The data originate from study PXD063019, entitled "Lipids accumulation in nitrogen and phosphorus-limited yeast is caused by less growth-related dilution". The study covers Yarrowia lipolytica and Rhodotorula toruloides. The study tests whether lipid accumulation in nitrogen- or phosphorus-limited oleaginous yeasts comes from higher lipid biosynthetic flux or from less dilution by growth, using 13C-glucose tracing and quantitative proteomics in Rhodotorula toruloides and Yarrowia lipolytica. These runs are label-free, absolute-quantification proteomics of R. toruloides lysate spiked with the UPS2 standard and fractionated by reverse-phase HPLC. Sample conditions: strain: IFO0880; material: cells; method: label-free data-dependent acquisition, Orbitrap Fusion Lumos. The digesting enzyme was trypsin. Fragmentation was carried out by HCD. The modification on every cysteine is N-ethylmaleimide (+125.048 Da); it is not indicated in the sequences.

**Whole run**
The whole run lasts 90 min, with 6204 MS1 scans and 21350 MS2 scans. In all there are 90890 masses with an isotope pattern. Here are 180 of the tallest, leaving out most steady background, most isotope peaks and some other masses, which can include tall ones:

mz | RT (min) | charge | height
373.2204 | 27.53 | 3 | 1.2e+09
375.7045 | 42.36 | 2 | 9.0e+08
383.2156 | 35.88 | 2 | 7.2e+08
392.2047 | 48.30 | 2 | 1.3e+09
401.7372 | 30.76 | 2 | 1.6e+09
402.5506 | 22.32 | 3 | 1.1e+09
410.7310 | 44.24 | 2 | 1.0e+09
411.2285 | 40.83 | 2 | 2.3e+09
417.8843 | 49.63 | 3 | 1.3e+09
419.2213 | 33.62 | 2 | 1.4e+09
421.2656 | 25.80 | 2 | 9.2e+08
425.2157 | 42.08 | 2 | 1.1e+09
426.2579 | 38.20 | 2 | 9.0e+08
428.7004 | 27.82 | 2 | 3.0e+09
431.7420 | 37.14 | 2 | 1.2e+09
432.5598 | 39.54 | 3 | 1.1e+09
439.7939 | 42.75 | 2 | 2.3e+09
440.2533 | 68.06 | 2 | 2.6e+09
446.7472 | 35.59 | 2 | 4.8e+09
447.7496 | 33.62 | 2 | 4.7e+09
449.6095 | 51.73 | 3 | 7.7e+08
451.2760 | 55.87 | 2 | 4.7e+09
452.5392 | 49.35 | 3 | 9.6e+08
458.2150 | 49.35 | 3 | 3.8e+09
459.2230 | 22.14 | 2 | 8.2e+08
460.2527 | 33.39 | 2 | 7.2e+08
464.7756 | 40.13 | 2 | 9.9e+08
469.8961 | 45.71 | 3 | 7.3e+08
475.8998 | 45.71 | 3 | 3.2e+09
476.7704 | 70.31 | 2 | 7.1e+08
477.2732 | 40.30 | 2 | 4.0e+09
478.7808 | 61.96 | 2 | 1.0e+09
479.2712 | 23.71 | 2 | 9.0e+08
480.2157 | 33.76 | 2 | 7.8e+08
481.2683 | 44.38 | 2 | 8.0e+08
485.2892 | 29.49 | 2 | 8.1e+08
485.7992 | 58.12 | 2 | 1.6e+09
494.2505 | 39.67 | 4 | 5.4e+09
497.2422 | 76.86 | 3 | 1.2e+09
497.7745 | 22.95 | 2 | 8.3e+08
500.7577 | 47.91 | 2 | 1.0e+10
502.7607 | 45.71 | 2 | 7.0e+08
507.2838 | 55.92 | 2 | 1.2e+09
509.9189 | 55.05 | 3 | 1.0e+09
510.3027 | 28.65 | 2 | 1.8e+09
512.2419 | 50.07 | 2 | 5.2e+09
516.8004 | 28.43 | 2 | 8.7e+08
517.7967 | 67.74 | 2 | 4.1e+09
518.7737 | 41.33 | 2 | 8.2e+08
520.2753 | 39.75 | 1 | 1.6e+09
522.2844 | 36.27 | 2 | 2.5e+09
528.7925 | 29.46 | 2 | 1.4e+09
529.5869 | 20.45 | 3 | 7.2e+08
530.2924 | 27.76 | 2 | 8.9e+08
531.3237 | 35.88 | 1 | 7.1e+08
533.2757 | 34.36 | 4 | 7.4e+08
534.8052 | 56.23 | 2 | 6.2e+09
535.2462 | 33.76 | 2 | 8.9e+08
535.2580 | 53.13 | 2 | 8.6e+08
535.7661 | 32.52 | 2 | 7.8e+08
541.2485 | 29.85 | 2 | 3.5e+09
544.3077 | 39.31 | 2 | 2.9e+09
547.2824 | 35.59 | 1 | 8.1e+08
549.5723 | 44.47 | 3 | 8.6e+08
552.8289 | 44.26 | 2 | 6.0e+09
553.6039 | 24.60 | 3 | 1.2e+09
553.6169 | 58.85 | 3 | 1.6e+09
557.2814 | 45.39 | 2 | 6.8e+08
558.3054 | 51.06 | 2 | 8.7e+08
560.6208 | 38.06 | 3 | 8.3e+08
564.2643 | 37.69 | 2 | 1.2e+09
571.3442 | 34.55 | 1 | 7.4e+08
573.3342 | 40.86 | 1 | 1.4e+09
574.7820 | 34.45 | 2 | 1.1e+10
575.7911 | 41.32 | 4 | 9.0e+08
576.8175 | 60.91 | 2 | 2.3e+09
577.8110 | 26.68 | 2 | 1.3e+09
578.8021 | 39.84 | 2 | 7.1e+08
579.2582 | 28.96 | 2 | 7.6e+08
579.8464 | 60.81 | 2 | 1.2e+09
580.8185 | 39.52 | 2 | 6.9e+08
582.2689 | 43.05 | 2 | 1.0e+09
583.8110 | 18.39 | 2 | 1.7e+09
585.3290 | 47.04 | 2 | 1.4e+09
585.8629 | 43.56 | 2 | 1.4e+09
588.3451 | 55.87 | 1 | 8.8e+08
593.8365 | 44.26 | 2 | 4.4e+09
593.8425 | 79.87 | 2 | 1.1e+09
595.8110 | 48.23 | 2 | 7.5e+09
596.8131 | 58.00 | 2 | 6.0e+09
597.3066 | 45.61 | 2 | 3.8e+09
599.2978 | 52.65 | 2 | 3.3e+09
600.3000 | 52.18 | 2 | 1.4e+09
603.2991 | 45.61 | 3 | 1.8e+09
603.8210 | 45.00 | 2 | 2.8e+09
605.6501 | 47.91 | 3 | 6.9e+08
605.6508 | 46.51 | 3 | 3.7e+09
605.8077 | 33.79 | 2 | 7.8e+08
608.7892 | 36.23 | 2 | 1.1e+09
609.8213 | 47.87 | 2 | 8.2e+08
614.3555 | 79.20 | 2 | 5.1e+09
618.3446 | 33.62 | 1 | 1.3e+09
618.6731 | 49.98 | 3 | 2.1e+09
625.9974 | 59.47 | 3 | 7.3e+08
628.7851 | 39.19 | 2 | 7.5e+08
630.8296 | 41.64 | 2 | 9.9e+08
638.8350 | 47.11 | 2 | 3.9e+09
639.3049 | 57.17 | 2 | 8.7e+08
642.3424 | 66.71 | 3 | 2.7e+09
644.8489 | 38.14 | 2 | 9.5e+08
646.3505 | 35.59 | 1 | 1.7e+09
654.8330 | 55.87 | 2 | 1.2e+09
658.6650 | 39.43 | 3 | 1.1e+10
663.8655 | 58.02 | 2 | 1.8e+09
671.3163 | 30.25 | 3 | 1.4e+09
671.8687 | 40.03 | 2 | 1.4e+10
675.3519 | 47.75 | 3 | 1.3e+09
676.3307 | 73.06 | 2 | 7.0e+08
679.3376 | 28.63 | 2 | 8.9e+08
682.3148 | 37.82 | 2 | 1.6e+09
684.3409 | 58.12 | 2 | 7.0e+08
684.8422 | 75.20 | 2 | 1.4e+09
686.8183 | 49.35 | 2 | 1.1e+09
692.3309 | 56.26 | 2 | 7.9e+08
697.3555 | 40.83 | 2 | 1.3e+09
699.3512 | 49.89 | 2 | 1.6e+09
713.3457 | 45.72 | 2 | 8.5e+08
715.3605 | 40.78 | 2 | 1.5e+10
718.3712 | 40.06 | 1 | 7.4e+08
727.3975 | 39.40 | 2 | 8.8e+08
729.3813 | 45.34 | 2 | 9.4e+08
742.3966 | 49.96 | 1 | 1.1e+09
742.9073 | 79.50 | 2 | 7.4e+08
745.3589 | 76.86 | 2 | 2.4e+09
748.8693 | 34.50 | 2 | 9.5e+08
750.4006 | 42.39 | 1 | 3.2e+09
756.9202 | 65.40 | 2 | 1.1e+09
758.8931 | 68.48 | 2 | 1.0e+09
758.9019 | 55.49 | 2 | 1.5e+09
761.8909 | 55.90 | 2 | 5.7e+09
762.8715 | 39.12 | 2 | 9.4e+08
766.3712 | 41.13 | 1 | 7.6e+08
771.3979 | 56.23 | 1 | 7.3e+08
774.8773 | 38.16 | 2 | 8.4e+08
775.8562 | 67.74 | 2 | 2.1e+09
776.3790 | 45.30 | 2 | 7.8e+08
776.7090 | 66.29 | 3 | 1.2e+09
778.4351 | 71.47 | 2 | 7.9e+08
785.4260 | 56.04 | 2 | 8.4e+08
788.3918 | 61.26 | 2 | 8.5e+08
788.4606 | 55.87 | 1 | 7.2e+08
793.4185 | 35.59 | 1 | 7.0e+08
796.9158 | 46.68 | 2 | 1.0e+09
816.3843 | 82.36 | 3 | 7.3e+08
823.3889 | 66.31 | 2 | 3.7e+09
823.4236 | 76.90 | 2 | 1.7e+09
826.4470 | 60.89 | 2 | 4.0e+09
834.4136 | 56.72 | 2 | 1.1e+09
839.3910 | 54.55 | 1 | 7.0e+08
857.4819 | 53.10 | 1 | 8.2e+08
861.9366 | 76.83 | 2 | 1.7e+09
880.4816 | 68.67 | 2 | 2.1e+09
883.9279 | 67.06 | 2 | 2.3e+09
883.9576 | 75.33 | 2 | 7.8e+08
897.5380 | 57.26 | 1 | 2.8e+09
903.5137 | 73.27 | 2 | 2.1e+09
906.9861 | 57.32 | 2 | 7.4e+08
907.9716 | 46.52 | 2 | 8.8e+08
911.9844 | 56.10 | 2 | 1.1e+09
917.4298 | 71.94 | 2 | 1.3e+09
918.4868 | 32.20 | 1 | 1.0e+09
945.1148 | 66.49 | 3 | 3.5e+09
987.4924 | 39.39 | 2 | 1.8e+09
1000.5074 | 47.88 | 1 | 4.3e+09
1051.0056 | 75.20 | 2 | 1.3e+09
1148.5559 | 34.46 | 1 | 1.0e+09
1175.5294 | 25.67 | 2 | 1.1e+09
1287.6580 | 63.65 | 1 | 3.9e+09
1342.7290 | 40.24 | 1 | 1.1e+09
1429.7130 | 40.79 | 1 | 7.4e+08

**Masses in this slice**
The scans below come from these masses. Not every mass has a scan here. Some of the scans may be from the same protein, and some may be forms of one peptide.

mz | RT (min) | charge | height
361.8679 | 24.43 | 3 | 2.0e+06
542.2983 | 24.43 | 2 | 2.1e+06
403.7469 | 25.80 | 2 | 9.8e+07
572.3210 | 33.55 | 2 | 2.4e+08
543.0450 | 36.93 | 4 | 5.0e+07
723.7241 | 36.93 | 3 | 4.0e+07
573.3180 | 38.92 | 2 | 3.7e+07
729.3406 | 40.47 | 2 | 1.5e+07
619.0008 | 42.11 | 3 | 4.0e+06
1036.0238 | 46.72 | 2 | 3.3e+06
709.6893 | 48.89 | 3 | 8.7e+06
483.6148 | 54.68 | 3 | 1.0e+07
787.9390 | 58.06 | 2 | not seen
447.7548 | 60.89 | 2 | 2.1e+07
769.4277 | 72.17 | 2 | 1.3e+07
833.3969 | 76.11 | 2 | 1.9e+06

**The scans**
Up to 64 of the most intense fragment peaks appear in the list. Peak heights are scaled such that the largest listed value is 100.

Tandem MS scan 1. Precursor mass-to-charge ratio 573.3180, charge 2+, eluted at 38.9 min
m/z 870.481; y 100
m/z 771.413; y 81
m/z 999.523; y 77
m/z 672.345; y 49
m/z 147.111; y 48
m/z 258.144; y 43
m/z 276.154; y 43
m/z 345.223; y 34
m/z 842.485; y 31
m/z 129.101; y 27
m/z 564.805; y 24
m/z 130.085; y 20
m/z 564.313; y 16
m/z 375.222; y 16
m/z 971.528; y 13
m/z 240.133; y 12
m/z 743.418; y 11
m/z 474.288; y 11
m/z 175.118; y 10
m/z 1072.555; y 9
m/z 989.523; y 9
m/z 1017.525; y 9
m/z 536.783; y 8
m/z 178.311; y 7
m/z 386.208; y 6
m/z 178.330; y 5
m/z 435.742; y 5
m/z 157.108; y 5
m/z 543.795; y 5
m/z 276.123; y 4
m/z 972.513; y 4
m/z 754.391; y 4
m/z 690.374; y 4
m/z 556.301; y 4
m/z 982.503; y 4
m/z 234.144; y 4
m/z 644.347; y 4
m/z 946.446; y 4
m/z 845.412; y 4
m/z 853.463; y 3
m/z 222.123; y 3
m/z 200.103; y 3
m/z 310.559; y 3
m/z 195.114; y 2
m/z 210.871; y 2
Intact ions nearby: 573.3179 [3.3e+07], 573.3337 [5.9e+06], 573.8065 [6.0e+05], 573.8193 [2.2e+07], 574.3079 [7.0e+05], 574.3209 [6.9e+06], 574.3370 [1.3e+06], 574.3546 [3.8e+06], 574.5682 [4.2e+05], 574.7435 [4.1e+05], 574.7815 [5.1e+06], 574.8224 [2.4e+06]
Annotated peaks:
129.101: y1-H2O
130.085: y1-NH3
147.111: y1
258.144: y2-H2O
276.154: y2
375.222: y3
386.208: b6 2+
435.742: b7 2+
474.288: y4
564.313: prec-H2O 2+
564.805: prec-NH3 2+
644.347: a5
672.345: b5
690.374: y6
743.418: a6
754.391: b6-NH3
771.413: b6
842.485: a7
853.463: b7-NH3
870.481: b7
971.528: y8-H2O
972.513: y8-NH3
982.503: b8-NH3
989.523: y8
999.523: b8
Interpretation: RWISEVVEK
How sure: 0.99
From: N(6)-L-threonylcarbamoyladenine synthase (FGENESH: predicted gene_5.292, A0A0K3CI45)

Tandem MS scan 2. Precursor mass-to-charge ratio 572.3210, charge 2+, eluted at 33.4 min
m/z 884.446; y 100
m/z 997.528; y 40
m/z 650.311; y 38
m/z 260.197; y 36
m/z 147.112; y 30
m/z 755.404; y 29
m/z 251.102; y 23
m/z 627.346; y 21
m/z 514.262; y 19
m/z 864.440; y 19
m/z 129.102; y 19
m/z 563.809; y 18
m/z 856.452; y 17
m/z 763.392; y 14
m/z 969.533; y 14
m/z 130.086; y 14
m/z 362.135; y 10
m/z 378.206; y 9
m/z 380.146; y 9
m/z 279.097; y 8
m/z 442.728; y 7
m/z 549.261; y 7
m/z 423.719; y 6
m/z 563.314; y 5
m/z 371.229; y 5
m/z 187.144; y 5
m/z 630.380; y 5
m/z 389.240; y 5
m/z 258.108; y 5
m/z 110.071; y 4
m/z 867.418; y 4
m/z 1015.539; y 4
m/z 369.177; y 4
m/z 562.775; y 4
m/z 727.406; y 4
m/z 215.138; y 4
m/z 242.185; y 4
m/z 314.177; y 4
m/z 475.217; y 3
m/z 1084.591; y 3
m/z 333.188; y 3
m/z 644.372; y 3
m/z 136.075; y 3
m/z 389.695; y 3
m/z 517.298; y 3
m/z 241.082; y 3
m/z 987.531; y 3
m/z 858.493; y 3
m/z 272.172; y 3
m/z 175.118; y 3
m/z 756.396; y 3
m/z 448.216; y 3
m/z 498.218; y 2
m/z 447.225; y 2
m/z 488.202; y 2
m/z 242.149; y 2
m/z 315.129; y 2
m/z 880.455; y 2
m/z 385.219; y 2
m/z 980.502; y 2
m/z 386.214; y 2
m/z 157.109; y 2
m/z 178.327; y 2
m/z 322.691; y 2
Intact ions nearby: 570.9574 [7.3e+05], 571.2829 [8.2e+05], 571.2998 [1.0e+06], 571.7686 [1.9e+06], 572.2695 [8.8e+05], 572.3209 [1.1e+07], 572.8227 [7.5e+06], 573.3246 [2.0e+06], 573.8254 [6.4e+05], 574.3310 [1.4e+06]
Annotated peaks:
129.102: y1-H2O
130.086: y1-NH3
147.112: y1
242.149: internal LQ
242.185: y2-H2O
258.108: internal QE
260.197: y2
314.177: b5 2+
371.229: y3-H2O
378.206: b6 2+
385.219: b3
389.240: y3
442.728: b7 2+
514.262: b4
517.298: y4
563.314: prec-H2O 2+
563.809: prec-NH3 2+
627.346: b5
630.380: y5
727.406: a6
755.404: b6
856.452: a7
858.493: y7
867.418: b7-NH3
884.446: b7
969.533: y8-H2O
980.502: b8-NH3
987.531: y8
997.528: b8
Interpretation: REVELQELK
How sure: 0.99
From: BY PROTMAP: gi|647401328|emb|CDR47500.1| RHTO0S14e04324g1_1 [Rhodosporidium toruloides] (FGENESH: predicted gene_2.675, A0A0K3CAS6)
Further peaks fit a co-eluting peptide: DYTITTDASR [z=2] - y1 175.118, b2 279.097, y3 333.188, b3 380.146, y4 448.216, y5 549.261, y6 650.311, y7 763.392, y8 864.440

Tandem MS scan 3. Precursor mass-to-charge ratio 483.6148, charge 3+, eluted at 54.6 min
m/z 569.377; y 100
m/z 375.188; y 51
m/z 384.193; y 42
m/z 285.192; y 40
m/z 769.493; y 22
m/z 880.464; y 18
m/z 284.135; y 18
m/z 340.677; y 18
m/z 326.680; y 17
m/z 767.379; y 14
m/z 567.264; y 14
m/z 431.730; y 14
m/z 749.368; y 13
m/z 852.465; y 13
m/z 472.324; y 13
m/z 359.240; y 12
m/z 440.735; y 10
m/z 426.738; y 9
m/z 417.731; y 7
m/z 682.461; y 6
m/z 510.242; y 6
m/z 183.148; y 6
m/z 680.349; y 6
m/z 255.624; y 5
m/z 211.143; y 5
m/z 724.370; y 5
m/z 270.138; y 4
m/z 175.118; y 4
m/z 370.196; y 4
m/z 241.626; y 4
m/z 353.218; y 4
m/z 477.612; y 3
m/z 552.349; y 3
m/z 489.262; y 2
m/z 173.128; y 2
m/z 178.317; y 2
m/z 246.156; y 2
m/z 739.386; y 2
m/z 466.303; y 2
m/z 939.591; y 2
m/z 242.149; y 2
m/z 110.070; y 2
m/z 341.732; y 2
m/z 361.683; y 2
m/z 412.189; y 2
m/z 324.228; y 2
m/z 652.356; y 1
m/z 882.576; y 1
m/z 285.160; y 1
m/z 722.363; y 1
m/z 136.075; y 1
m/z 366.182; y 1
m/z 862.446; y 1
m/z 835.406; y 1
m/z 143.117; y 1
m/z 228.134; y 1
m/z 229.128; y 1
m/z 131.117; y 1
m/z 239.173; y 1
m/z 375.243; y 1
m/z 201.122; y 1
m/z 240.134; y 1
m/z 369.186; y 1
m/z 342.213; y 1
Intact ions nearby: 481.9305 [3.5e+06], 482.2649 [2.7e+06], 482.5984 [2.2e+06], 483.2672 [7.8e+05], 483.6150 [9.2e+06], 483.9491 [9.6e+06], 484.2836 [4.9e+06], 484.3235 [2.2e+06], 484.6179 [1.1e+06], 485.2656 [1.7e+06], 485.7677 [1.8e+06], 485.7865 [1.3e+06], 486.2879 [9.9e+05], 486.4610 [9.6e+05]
Annotated peaks:
110.070: immonium H
173.128: internal LS-CO
175.118: y1
183.148: internal LP-CO
201.122: internal LS
211.143: internal LP
229.128: y2-NH3
246.156: y2
255.624: b4 2+
284.135: b5 2+
285.192: y5 2+
324.228: internal LPL
340.677: b6 2+
341.732: y6 2+
342.213: y3-NH3
359.240: y3
375.188: b7-H2O 2+
384.193: b7 2+
431.730: b8-H2O 2+
440.735: b8 2+
472.324: y4
477.612: prec-H2O 3+
489.262: b9 2+
510.242: b4
552.349: y5-NH3
567.264: b5
569.377: y5
652.356: a6
680.349: b6
682.461: y6
739.386: a7
749.368: b7-H2O
767.379: b7
769.493: y7
852.465: a8
862.446: b8-H2O
880.464: b8
882.576: y8
939.591: y9
Interpretation: SREHGLSLPLIAR
How sure: 0.99
From: BY PROTMAP: gi|342319308|gb|EGU11257.1| Nuclear pore complex protein [Rhodotorula glutinis ATCC 204091] (FGENESH: predicted gene_1.734, A0A0K3C7R5)

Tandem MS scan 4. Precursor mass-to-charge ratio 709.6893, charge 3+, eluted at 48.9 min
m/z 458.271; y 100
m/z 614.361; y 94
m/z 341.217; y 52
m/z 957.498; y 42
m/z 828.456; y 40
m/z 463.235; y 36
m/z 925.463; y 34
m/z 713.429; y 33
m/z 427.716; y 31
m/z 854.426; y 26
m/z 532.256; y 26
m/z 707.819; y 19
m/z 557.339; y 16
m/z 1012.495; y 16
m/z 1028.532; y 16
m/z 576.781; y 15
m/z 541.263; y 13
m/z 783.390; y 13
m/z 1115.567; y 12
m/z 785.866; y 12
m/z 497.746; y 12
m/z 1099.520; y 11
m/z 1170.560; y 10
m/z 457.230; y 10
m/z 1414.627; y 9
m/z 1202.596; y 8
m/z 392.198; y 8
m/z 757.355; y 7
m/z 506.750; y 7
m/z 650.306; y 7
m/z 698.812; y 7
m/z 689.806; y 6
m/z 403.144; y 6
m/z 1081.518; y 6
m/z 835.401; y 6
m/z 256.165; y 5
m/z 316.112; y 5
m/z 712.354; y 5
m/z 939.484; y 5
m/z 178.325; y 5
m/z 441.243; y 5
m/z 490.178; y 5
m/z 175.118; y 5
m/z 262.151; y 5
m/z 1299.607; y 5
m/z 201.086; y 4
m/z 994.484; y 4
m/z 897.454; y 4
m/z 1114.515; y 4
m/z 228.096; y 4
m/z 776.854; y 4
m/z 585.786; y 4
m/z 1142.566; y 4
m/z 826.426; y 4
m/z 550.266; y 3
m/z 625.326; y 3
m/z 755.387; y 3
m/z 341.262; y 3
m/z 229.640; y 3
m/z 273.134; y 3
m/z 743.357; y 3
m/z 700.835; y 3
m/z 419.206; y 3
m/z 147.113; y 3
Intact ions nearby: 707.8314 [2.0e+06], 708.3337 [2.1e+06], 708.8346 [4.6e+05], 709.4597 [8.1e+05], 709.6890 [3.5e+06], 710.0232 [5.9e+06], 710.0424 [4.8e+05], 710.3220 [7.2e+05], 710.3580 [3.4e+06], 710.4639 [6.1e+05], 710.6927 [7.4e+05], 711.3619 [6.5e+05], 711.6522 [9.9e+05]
Annotated peaks:
175.118: y1
201.086: internal AE
229.640: y4 2+
256.165: internal VGV
262.151: y2
273.134: a2
316.112: internal AED
392.198: b7 2+
403.144: internal SAED
419.206: b8-NH3 2+
427.716: b8 2+
441.243: y4-NH3
457.230: b3
458.271: y4
463.235: b9 2+
497.746: b10-H2O 2+
506.750: b10 2+
541.263: b11-H2O 2+
550.266: b11 2+
557.339: y5
576.781: b12-H2O 2+
585.786: b12 2+
614.361: y6
625.326: b5
650.306: b13 2+
698.812: b14-H2O 2+
707.819: b14 2+
712.354: b6
713.429: y7
743.357: y16-NH3 2+
757.355: b15 2+
776.854: b16-H2O 2+
783.390: b7
785.866: b16 2+
826.426: a8
828.456: y8
835.401: b17 2+
854.426: b8
925.463: b9
939.484: y9-H2O
957.498: y9
994.484: b10-H2O
1012.495: b10
1028.532: y10
1081.518: b11-H2O
1099.520: b11
1115.567: y11
1142.566: a12
1170.560: b12
1202.596: y12
1299.607: b13
1414.627: b14
Interpretation: NWRPASAAASSAEDVGVPVSR
How sure: 0.99
From: polynucleotide adenylyltransferase (FGENESH: predicted gene_10.208, A0A0K3CM36)

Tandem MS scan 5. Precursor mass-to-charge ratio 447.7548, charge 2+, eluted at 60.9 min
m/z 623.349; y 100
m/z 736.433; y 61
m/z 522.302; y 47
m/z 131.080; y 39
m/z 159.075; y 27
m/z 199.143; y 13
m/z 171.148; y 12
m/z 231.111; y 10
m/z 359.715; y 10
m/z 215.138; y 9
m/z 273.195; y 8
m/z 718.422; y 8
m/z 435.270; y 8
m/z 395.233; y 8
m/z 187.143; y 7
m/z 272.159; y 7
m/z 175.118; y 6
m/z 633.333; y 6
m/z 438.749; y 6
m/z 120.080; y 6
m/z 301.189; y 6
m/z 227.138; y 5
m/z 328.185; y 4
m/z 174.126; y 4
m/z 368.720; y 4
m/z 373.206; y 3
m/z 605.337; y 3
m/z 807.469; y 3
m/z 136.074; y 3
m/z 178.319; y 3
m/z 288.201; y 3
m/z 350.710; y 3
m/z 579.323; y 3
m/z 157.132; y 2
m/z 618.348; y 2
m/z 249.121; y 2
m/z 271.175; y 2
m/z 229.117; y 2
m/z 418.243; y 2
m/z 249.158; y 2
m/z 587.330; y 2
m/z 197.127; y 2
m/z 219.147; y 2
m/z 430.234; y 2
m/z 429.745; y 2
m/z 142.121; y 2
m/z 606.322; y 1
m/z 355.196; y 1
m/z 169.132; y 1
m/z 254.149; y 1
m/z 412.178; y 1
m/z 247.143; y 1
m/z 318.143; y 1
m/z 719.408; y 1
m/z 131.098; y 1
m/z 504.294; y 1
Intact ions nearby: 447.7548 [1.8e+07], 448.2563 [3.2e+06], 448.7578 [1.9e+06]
Annotated peaks:
120.080: immonium F
131.080: a2
159.075: b2
175.118: y1
187.143: internal LT-CO
197.127: internal LT-H2O
215.138: internal LT
254.149: b3-H2O
271.175: y2-NH3
272.159: b3
288.201: y2
355.196: b4-H2O
359.715: y6-H2O 2+
368.720: y6 2+
373.206: b4
395.233: y7-H2O 2+
418.243: y3-NH3
435.270: y3
438.749: prec-H2O 2+
504.294: y4-H2O
522.302: y4
605.337: y5-H2O
606.322: y5-NH3
623.349: y5
718.422: y6-H2O
719.408: y6-NH3
736.433: y6
807.469: y7
Interpretation: SALTSFLR
How sure: 0.99
From: BY PROTMAP: gi|472585176|gb|EMS22742.1| DNA dependent ATPase [Rhodosporidium toruloides NP11] gi|647400058|emb|CDR45163.1| RHTO0S10e05842g1_1 [Rhodosporidium toruloides] (FGENESH: predicted gene_6.160, A0A0K3CFN6)

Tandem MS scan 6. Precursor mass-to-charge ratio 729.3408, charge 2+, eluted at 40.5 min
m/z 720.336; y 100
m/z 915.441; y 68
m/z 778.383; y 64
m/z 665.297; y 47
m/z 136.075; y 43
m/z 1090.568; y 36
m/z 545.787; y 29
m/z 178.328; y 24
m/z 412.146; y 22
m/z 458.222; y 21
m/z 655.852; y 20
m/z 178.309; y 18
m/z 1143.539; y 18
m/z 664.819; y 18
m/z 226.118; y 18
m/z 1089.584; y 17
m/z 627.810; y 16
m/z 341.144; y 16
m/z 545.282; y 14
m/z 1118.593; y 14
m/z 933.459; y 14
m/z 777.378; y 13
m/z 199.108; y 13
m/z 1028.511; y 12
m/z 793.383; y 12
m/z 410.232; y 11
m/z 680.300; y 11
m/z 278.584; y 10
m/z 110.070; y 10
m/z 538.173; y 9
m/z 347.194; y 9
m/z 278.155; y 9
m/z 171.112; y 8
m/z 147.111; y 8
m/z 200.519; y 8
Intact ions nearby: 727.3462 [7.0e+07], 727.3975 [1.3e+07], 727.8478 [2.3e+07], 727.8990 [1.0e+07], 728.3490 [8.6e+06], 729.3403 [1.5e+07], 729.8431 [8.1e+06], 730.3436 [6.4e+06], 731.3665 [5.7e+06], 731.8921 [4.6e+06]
Annotated peaks: -
Interpretation: unknown

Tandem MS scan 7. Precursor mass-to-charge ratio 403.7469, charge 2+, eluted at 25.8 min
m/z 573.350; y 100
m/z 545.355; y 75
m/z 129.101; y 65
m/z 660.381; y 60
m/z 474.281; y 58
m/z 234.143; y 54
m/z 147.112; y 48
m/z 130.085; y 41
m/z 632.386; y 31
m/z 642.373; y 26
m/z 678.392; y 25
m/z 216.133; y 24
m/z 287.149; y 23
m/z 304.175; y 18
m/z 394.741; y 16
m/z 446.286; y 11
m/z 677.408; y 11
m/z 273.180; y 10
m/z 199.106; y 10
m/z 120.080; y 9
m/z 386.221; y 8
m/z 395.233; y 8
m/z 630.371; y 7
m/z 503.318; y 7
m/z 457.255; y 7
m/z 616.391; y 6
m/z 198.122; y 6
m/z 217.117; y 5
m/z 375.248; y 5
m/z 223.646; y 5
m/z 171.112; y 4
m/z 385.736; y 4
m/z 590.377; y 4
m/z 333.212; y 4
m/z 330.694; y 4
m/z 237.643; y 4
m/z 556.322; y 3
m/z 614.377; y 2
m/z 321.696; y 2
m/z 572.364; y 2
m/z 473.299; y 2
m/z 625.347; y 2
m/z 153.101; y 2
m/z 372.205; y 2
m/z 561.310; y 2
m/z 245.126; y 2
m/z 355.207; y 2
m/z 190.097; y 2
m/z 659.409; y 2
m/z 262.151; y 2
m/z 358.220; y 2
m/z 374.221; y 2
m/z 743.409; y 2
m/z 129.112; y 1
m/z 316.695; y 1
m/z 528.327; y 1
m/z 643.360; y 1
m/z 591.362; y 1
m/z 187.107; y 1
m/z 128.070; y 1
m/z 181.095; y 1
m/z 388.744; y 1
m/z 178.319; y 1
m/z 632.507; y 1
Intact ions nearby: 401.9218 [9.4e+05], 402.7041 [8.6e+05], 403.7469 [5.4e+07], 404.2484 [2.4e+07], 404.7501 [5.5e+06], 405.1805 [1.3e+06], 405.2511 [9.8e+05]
Annotated peaks:
120.080: immonium F
129.101: y1-H2O
129.112: immonium R
130.085: y1-NH3
147.112: y1
171.112: internal VA
187.107: internal VS
216.133: y2-H2O
217.117: y2-NH3
234.143: y2
237.643: b4 2+
287.149: b2-NH3
304.175: b2
330.694: b6 2+
333.212: y3
375.248: a3
386.221: b3-NH3
394.741: prec-H2O 2+
395.233: prec-NH3 2+
446.286: a4
457.255: b4-NH3
474.281: b4
503.318: y5
545.355: a5
556.322: b5-NH3
573.350: b5
632.386: a6
642.373: b6-H2O
643.360: b6-NH3
659.409: y6
660.381: b6
Interpretation: FRVAVSK
How sure: 0.55
Other contenders: something unlisted - 0.45
From: Glycerol-3-phosphate dehydrogenase [NAD(+)] (RHTO0S_16e02674g, A0A061BDZ7), if the peptide is right

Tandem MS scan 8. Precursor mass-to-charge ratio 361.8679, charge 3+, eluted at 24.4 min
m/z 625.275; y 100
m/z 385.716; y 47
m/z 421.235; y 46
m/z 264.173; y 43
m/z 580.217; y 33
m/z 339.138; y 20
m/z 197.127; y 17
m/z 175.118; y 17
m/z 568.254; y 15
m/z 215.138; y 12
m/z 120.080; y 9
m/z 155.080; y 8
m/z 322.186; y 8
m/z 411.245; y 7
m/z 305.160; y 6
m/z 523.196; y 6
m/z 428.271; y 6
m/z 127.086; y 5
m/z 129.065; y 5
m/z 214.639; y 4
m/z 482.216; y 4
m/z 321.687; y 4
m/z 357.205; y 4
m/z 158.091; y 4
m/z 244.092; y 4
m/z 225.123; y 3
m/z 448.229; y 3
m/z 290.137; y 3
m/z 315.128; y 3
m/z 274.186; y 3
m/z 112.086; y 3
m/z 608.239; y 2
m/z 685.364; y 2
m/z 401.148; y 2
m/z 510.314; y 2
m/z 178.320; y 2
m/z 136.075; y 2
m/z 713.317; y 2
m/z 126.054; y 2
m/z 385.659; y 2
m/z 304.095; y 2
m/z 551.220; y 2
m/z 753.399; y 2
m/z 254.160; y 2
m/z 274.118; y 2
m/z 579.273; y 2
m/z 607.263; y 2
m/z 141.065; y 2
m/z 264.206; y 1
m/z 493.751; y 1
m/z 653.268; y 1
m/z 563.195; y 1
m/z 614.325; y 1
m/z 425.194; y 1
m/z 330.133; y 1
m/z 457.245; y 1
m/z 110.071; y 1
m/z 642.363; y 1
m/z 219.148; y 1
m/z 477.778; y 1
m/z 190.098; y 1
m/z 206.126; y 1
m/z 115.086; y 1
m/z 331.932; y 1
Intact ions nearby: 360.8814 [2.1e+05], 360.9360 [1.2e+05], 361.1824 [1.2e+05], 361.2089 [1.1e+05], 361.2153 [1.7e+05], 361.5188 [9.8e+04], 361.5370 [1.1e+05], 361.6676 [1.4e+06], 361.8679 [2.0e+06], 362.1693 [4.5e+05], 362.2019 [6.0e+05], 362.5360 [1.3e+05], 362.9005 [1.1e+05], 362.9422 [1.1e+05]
Annotated peaks:
112.086: immonium R-NH3
129.065: internal AG
158.091: y1-NH3
175.118: y1
197.127: internal VP
206.126: y3-NH3 2+
214.639: y3 2+
215.138: a2
225.123: b2-H2O
244.092: internal GAD
254.160: internal PR
264.173: y4 2+
315.128: internal AGAD
321.687: y5 2+
357.205: y6 2+
385.716: y7 2+
411.245: y3-NH3
421.235: y8 2+
428.271: y3
477.778: y9 2+
510.314: y4-NH3
642.363: y5
753.399: y7-NH3
Interpretation: ELAGADVPRR
How sure: 0.99
From: BY PROTMAP: gi|472587370|gb|EMS24869.1| actin-interacting protein 3 [Rhodosporidium toruloides NP11] gi|647401299|emb|CDR47439.1| RHTO0S14e03708g1_1 [Rhodosporidium toruloides] (FGENESH: predicted gene_2.652, A0A0K3CAE6)

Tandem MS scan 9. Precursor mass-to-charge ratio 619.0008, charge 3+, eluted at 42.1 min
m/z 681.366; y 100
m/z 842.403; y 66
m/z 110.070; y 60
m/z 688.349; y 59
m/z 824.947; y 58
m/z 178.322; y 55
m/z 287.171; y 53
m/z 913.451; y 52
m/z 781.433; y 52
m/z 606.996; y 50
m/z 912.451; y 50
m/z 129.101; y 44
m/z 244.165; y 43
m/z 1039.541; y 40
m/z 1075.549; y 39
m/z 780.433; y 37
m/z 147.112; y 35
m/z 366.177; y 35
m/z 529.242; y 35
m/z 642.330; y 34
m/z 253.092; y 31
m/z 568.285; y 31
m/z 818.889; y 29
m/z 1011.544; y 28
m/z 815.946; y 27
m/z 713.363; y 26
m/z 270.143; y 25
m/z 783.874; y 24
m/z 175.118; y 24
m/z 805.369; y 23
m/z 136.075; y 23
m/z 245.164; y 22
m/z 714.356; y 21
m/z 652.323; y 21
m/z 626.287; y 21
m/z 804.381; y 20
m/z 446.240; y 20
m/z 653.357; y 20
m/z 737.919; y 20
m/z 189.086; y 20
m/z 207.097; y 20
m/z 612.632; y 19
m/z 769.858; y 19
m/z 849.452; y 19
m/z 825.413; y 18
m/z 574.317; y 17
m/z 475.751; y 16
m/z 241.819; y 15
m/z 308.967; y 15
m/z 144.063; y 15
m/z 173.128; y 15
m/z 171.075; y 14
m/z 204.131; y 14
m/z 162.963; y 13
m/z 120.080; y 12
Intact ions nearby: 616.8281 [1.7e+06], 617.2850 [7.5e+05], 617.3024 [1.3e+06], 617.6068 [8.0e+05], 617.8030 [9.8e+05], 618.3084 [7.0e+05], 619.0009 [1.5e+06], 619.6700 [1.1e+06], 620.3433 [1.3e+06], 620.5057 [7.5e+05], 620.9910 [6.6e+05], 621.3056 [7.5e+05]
Annotated peaks:
189.086: y2-H2O
207.097: y2
366.177: b3-NH3
475.751: b10-H2O 2+
568.285: b6
681.366: b7
688.349: y7
737.919: b15 2+
780.433: b8
781.433: b16 2+
815.946: b17-H2O 2+
824.947: b17 2+
849.452: b9-H2O
1039.541: b11
1075.549: y11
Interpretation: ERPAGGIVSTAKPPLSSTS
How sure: 0.90
From: BY PROTMAP: gi|647401328|emb|CDR47500.1| RHTO0S14e04324g1_1 [Rhodosporidium toruloides] (FGENESH: predicted gene_2.675, A0A0K3CAS6)

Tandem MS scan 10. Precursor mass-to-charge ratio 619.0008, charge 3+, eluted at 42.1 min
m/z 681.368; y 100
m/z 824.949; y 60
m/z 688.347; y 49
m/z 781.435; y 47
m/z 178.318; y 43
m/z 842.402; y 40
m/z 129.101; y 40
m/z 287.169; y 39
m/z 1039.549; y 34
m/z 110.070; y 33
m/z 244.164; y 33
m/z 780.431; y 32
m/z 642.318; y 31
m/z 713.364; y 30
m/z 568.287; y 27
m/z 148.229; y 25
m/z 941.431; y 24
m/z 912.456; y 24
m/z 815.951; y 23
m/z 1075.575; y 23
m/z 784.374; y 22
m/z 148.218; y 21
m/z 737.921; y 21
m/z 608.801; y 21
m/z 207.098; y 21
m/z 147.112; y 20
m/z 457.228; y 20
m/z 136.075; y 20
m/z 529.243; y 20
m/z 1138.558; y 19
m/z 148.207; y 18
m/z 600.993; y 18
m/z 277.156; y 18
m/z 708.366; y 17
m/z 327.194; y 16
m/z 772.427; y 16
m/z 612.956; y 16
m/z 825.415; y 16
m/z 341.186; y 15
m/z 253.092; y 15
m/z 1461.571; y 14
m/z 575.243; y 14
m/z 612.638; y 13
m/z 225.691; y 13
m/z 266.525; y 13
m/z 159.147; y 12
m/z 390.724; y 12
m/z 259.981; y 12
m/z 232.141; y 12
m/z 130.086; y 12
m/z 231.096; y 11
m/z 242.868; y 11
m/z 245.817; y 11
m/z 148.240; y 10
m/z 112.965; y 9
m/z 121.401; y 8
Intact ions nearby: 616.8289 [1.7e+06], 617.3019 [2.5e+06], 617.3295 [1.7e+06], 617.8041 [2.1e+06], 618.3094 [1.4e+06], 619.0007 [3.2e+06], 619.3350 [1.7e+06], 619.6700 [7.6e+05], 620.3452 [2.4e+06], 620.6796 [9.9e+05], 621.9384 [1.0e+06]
The same precursor as scan 9 and at about the same time. The peaks in common include scan 9's b7, b8, b11, b15 2+, b16 2+, b17 2+, y2 and y7.
Annotated peaks:
207.098: y2
341.186: b7 2+
390.724: b8 2+
568.287: b6
681.368: b7
688.347: y7
737.921: b15 2+
772.427: b16-H2O 2+
780.431: b8
781.435: b16 2+
815.951: b17-H2O 2+
824.949: b17 2+
1039.549: b11
1075.575: y11
Interpretation: ERPAGGIVSTAKPPLSSTS
How sure: 0.90
From: BY PROTMAP: gi|647401328|emb|CDR47500.1| RHTO0S14e04324g1_1 [Rhodosporidium toruloides] (FGENESH: predicted gene_2.675, A0A0K3CAS6)

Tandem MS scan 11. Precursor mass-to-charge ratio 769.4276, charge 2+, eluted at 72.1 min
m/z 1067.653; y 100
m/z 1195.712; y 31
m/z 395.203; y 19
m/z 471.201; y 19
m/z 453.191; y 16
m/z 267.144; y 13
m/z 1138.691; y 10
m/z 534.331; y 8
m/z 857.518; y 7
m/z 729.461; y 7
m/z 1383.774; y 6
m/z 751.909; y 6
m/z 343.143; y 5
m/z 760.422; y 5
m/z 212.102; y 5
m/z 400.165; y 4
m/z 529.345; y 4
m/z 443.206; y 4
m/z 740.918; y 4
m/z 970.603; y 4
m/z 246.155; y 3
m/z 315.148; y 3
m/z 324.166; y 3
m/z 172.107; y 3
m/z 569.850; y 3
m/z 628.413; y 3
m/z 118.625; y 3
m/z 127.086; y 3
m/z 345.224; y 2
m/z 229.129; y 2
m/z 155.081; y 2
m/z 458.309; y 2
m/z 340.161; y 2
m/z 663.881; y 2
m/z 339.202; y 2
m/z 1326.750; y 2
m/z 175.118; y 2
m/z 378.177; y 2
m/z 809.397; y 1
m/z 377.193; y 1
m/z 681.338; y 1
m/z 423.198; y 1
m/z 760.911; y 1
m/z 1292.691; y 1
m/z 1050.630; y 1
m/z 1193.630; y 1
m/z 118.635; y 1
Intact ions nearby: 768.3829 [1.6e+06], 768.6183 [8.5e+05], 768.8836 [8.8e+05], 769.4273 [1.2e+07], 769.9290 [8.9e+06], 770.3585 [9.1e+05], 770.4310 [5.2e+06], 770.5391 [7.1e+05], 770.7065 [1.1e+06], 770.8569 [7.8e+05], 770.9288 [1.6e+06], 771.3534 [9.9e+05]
Annotated peaks:
127.086: a2
155.081: b2
175.118: y1
212.102: b3
229.129: y2-NH3
246.155: y2
315.148: a4
339.202: internal PLQ
343.143: b4
345.224: y3
400.165: b5
443.206: a6
453.191: b6-H2O
458.309: y4
471.201: b6
529.345: y5
534.331: y10 2+
569.850: y11 2+
628.413: y6
663.881: y13 2+
681.338: b8
729.461: y7
740.918: y15 2+
760.422: prec-H2O 2+
760.911: prec-NH3 2+
809.397: b9
857.518: y8
970.603: y9
1050.630: y10-NH3
1067.653: y10
1138.691: y11
1193.630: b13
1195.712: y12
1292.691: b14
1326.750: y13
1383.774: y14
Interpretation: GPGMGAPLQTVALVAR
How sure: 0.99
From: N(6)-L-threonylcarbamoyladenine synthase (FGENESH: predicted gene_5.292, A0A0K3CI45)

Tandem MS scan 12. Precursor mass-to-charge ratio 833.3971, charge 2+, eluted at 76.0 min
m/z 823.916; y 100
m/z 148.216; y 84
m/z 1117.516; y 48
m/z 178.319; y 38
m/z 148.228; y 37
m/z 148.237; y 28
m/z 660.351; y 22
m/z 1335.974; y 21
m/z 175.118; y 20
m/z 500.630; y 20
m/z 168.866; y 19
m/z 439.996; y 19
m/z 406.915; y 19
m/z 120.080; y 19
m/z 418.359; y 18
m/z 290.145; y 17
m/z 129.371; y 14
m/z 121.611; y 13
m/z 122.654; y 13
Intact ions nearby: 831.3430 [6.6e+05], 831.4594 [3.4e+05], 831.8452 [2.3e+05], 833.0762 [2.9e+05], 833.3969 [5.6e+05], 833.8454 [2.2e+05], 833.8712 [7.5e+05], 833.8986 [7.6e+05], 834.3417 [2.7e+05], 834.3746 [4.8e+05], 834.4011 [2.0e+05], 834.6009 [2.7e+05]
Annotated peaks: -
Interpretation: not identified

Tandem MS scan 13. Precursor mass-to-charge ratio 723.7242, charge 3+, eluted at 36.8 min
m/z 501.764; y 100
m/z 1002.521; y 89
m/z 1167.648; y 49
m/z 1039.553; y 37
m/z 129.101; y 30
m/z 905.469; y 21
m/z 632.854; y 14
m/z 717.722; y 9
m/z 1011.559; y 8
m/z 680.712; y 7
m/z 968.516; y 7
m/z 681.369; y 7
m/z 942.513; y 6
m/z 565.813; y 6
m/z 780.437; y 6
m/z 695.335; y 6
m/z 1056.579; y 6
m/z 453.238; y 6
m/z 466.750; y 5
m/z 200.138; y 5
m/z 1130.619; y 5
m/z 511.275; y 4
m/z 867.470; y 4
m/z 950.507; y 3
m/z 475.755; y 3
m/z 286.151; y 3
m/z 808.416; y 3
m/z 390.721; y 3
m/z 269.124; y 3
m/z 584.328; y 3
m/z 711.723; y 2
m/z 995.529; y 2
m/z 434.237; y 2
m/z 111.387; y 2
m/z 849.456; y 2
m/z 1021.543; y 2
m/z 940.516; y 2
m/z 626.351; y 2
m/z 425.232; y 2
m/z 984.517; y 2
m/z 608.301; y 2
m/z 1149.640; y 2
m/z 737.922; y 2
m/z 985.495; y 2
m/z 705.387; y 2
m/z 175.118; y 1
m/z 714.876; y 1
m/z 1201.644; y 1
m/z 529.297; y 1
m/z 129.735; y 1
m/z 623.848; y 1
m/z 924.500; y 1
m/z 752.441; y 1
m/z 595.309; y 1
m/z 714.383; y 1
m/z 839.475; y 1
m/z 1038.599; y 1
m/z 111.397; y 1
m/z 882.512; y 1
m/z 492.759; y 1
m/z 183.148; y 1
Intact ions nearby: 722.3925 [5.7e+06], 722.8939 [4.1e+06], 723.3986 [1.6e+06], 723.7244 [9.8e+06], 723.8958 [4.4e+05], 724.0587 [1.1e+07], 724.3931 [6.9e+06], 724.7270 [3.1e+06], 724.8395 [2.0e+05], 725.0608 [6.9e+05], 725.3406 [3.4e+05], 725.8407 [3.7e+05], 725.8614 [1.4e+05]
Compared with scan 9, the neutral mass is about 314.17 Da heavier. Shared peaks include scan 9's b7, b8, b11 and b15 2+. Shifted by that mass: scan 9's y7 to 1002.521 (y10 here).
Annotated peaks:
175.118: y1
200.138: internal AK
269.124: b2-NH3
286.151: b2
390.721: b8 2+
425.232: b9-H2O 2+
434.237: b9 2+
453.238: y9 2+
475.755: b10-H2O 2+
492.759: y10-H2O 2+
501.764: y10 2+
511.275: b11-H2O 2+
565.813: y11 2+
584.328: b12 2+
608.301: y6
623.848: b13-H2O 2+
632.854: b13 2+
680.712: y21 3+
681.369: b7
695.335: y7
717.722: prec-H2O 3+
737.922: b15 2+
752.441: a8
780.437: b8
808.416: y8
839.475: a9
849.456: b9-H2O
867.470: b9
905.469: y9
940.516: a10
942.513: y20 2+
950.507: b10-H2O
968.516: b10
984.517: y10-H2O
985.495: y10-NH3
1002.521: y10
1011.559: y21-H2O 2+
1021.543: b11-H2O
1039.553: b11
1130.619: y11
1149.640: b12-H2O
1167.648: b12
1201.644: y12
Interpretation: ERPAGGIVSTAKPPLSSTSSAR
How sure: 0.99
From: BY PROTMAP: gi|647401328|emb|CDR47500.1| RHTO0S14e04324g1_1 [Rhodosporidium toruloides] (FGENESH: predicted gene_2.675, A0A0K3CAS6)

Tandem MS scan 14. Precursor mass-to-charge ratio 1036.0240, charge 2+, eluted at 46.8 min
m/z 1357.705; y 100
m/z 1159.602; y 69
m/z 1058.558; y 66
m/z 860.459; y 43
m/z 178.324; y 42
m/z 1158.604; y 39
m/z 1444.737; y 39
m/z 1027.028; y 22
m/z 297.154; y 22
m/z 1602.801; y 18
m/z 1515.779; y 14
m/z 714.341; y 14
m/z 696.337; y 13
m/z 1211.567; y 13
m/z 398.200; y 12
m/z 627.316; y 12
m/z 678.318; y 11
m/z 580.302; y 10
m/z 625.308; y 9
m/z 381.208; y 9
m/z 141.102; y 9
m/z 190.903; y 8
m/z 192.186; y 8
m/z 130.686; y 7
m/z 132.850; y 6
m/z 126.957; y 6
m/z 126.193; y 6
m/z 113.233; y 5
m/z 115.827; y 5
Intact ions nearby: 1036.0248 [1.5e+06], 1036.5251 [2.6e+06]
Annotated peaks:
141.102: a2
297.154: internal PAQ
398.200: internal PAQT
580.302: y11 2+
627.316: b7
696.337: b8-H2O
714.341: b8
860.459: y8
1027.028: prec-H2O 2+
1058.558: y10
1159.602: y11
1211.567: b13
1357.705: y13
1444.737: y14
1515.779: y15
1602.801: y16
Interpretation: APAQTSASPTTPTPPGYALSR
How sure: 0.90
From: BY PROTMAP: gi|342319308|gb|EGU11257.1| Nuclear pore complex protein [Rhodotorula glutinis ATCC 204091] (FGENESH: predicted gene_1.734, A0A0K3C7R5)

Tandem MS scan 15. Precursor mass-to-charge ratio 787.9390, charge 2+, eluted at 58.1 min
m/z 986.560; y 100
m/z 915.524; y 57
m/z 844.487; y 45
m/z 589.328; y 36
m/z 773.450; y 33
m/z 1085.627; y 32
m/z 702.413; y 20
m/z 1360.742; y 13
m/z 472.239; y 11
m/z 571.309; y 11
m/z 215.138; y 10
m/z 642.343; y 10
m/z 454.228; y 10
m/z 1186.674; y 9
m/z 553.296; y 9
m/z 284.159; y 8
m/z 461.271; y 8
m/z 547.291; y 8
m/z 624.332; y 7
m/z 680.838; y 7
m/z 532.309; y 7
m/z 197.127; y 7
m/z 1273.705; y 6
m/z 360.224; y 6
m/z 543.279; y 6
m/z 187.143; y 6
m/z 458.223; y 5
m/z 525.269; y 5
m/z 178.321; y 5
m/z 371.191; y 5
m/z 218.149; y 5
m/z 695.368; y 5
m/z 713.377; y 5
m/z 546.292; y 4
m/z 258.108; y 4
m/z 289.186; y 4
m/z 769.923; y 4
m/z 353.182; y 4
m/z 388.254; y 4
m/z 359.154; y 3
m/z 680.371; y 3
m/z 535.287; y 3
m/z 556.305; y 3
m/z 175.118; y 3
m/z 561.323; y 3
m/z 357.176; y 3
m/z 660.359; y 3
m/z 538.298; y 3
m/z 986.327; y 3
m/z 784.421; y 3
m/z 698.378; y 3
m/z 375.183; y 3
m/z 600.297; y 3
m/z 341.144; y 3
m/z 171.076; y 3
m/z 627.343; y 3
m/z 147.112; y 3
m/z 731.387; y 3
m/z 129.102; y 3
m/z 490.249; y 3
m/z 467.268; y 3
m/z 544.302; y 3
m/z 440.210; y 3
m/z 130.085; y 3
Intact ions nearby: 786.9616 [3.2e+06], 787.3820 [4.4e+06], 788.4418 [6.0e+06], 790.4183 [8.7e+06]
Annotated peaks:
129.102: y1-H2O
130.085: y1-NH3
147.112: y1
187.143: a2
197.127: b2-H2O
215.138: b2
218.149: y2
284.159: b3-H2O
289.186: y3
360.224: y4
371.191: b4-H2O
461.271: y5
472.239: b5-H2O
490.249: b5
532.309: y6
571.309: b6-H2O
642.343: b7-H2O
660.359: b7
702.413: y8
713.377: b8-H2O
731.387: b8
773.450: y9
784.421: b9-H2O
844.487: y10
915.524: y11
986.560: b11
1085.627: y13
1186.674: y14
1273.705: y15
1360.742: y16
Interpretation: LTSSTVAAAALGATAAAK
How sure: 0.99
From: CLASP N-terminal domain-containing protein (FGENESH: predicted gene_1.386, A0A0K3C7R7)

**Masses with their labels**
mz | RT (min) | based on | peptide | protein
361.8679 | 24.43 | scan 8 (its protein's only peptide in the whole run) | ELAGADVPRR | BY PROTMAP: gi|472587370|gb|EMS24869.1| actin-interacting protein 3 [Rhodosporidium toruloides NP11] gi|647401299|emb|CDR47439.1| RHTO0S14e03708g1_1 [Rhodosporidium toruloides] (A0A0K3CAE6) (rests on one peptide)
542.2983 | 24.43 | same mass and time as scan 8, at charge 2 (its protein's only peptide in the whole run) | ELAGADVPRR | BY PROTMAP: gi|472587370|gb|EMS24869.1| actin-interacting protein 3 [Rhodosporidium toruloides NP11] gi|647401299|emb|CDR47439.1| RHTO0S14e03708g1_1 [Rhodosporidium toruloides] (A0A0K3CAE6) (rests on one peptide)
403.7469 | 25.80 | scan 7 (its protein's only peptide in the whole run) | FRVAVSK (uncertain) | Glycerol-3-phosphate dehydrogenase [NAD(+)] (A0A061BDZ7), if the peptide is right (rests on one peptide)
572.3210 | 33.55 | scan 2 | REVELQELK | BY PROTMAP: gi|647401328|emb|CDR47500.1| RHTO0S14e04324g1_1 [Rhodosporidium toruloides] (A0A0K3CAS6)
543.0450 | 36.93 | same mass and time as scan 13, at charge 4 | ERPAGGIVSTAKPPLSSTSSAR | BY PROTMAP: gi|647401328|emb|CDR47500.1| RHTO0S14e04324g1_1 [Rhodosporidium toruloides] (A0A0K3CAS6)
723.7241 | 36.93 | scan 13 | ERPAGGIVSTAKPPLSSTSSAR | BY PROTMAP: gi|647401328|emb|CDR47500.1| RHTO0S14e04324g1_1 [Rhodosporidium toruloides] (A0A0K3CAS6)
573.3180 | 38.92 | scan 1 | RWISEVVEK | N(6)-L-threonylcarbamoyladenine synthase (A0A0K3CI45)
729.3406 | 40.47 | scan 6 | unknown | -
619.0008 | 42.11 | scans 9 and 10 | ERPAGGIVSTAKPPLSSTS | BY PROTMAP: gi|647401328|emb|CDR47500.1| RHTO0S14e04324g1_1 [Rhodosporidium toruloides] (A0A0K3CAS6)
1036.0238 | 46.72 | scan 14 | APAQTSASPTTPTPPGYALSR | BY PROTMAP: gi|342319308|gb|EGU11257.1| Nuclear pore complex protein [Rhodotorula glutinis ATCC 204091] (A0A0K3C7R5)
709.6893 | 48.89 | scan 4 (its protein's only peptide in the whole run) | NWRPASAAASSAEDVGVPVSR | polynucleotide adenylyltransferase (A0A0K3CM36) (rests on one peptide)
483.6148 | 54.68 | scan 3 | SREHGLSLPLIAR | BY PROTMAP: gi|342319308|gb|EGU11257.1| Nuclear pore complex protein [Rhodotorula glutinis ATCC 204091] (A0A0K3C7R5)
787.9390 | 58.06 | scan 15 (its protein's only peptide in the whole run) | LTSSTVAAAALGATAAAK | CLASP N-terminal domain-containing protein (A0A0K3C7R7) (rests on one peptide)
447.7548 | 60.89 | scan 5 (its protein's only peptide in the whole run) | SALTSFLR | BY PROTMAP: gi|472585176|gb|EMS22742.1| DNA dependent ATPase [Rhodosporidium toruloides NP11] gi|647400058|emb|CDR45163.1| RHTO0S10e05842g1_1 [Rhodosporidium toruloides] (A0A0K3CFN6) (rests on one peptide)
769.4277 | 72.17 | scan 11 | GPGMGAPLQTVALVAR | N(6)-L-threonylcarbamoyladenine synthase (A0A0K3CI45)
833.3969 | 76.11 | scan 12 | unknown | -

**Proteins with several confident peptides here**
- Scans 1 and 11: 2 peptides of N(6)-L-threonylcarbamoyladenine synthase (FGENESH: predicted gene_5.292, A0A0K3CI45). These scans cover residues 87-95 and 115-130 of its 448 residues.
- Scans 2, 9, 10 and 13: 3 peptides of BY PROTMAP: gi|647401328|emb|CDR47500.1| RHTO0S14e04324g1_1 [Rhodosporidium toruloides] (FGENESH: predicted gene_2.675, A0A0K3CAS6). These scans cover residues 254-275 and 373-381 of its 995 residues.
- Scans 3 and 14: 2 peptides of BY PROTMAP: gi|342319308|gb|EGU11257.1| Nuclear pore complex protein [Rhodotorula glutinis ATCC 204091] (FGENESH: predicted gene_1.734, A0A0K3C7R5). These scans cover residues 502-514 and 1422-1442 of its 2763 residues.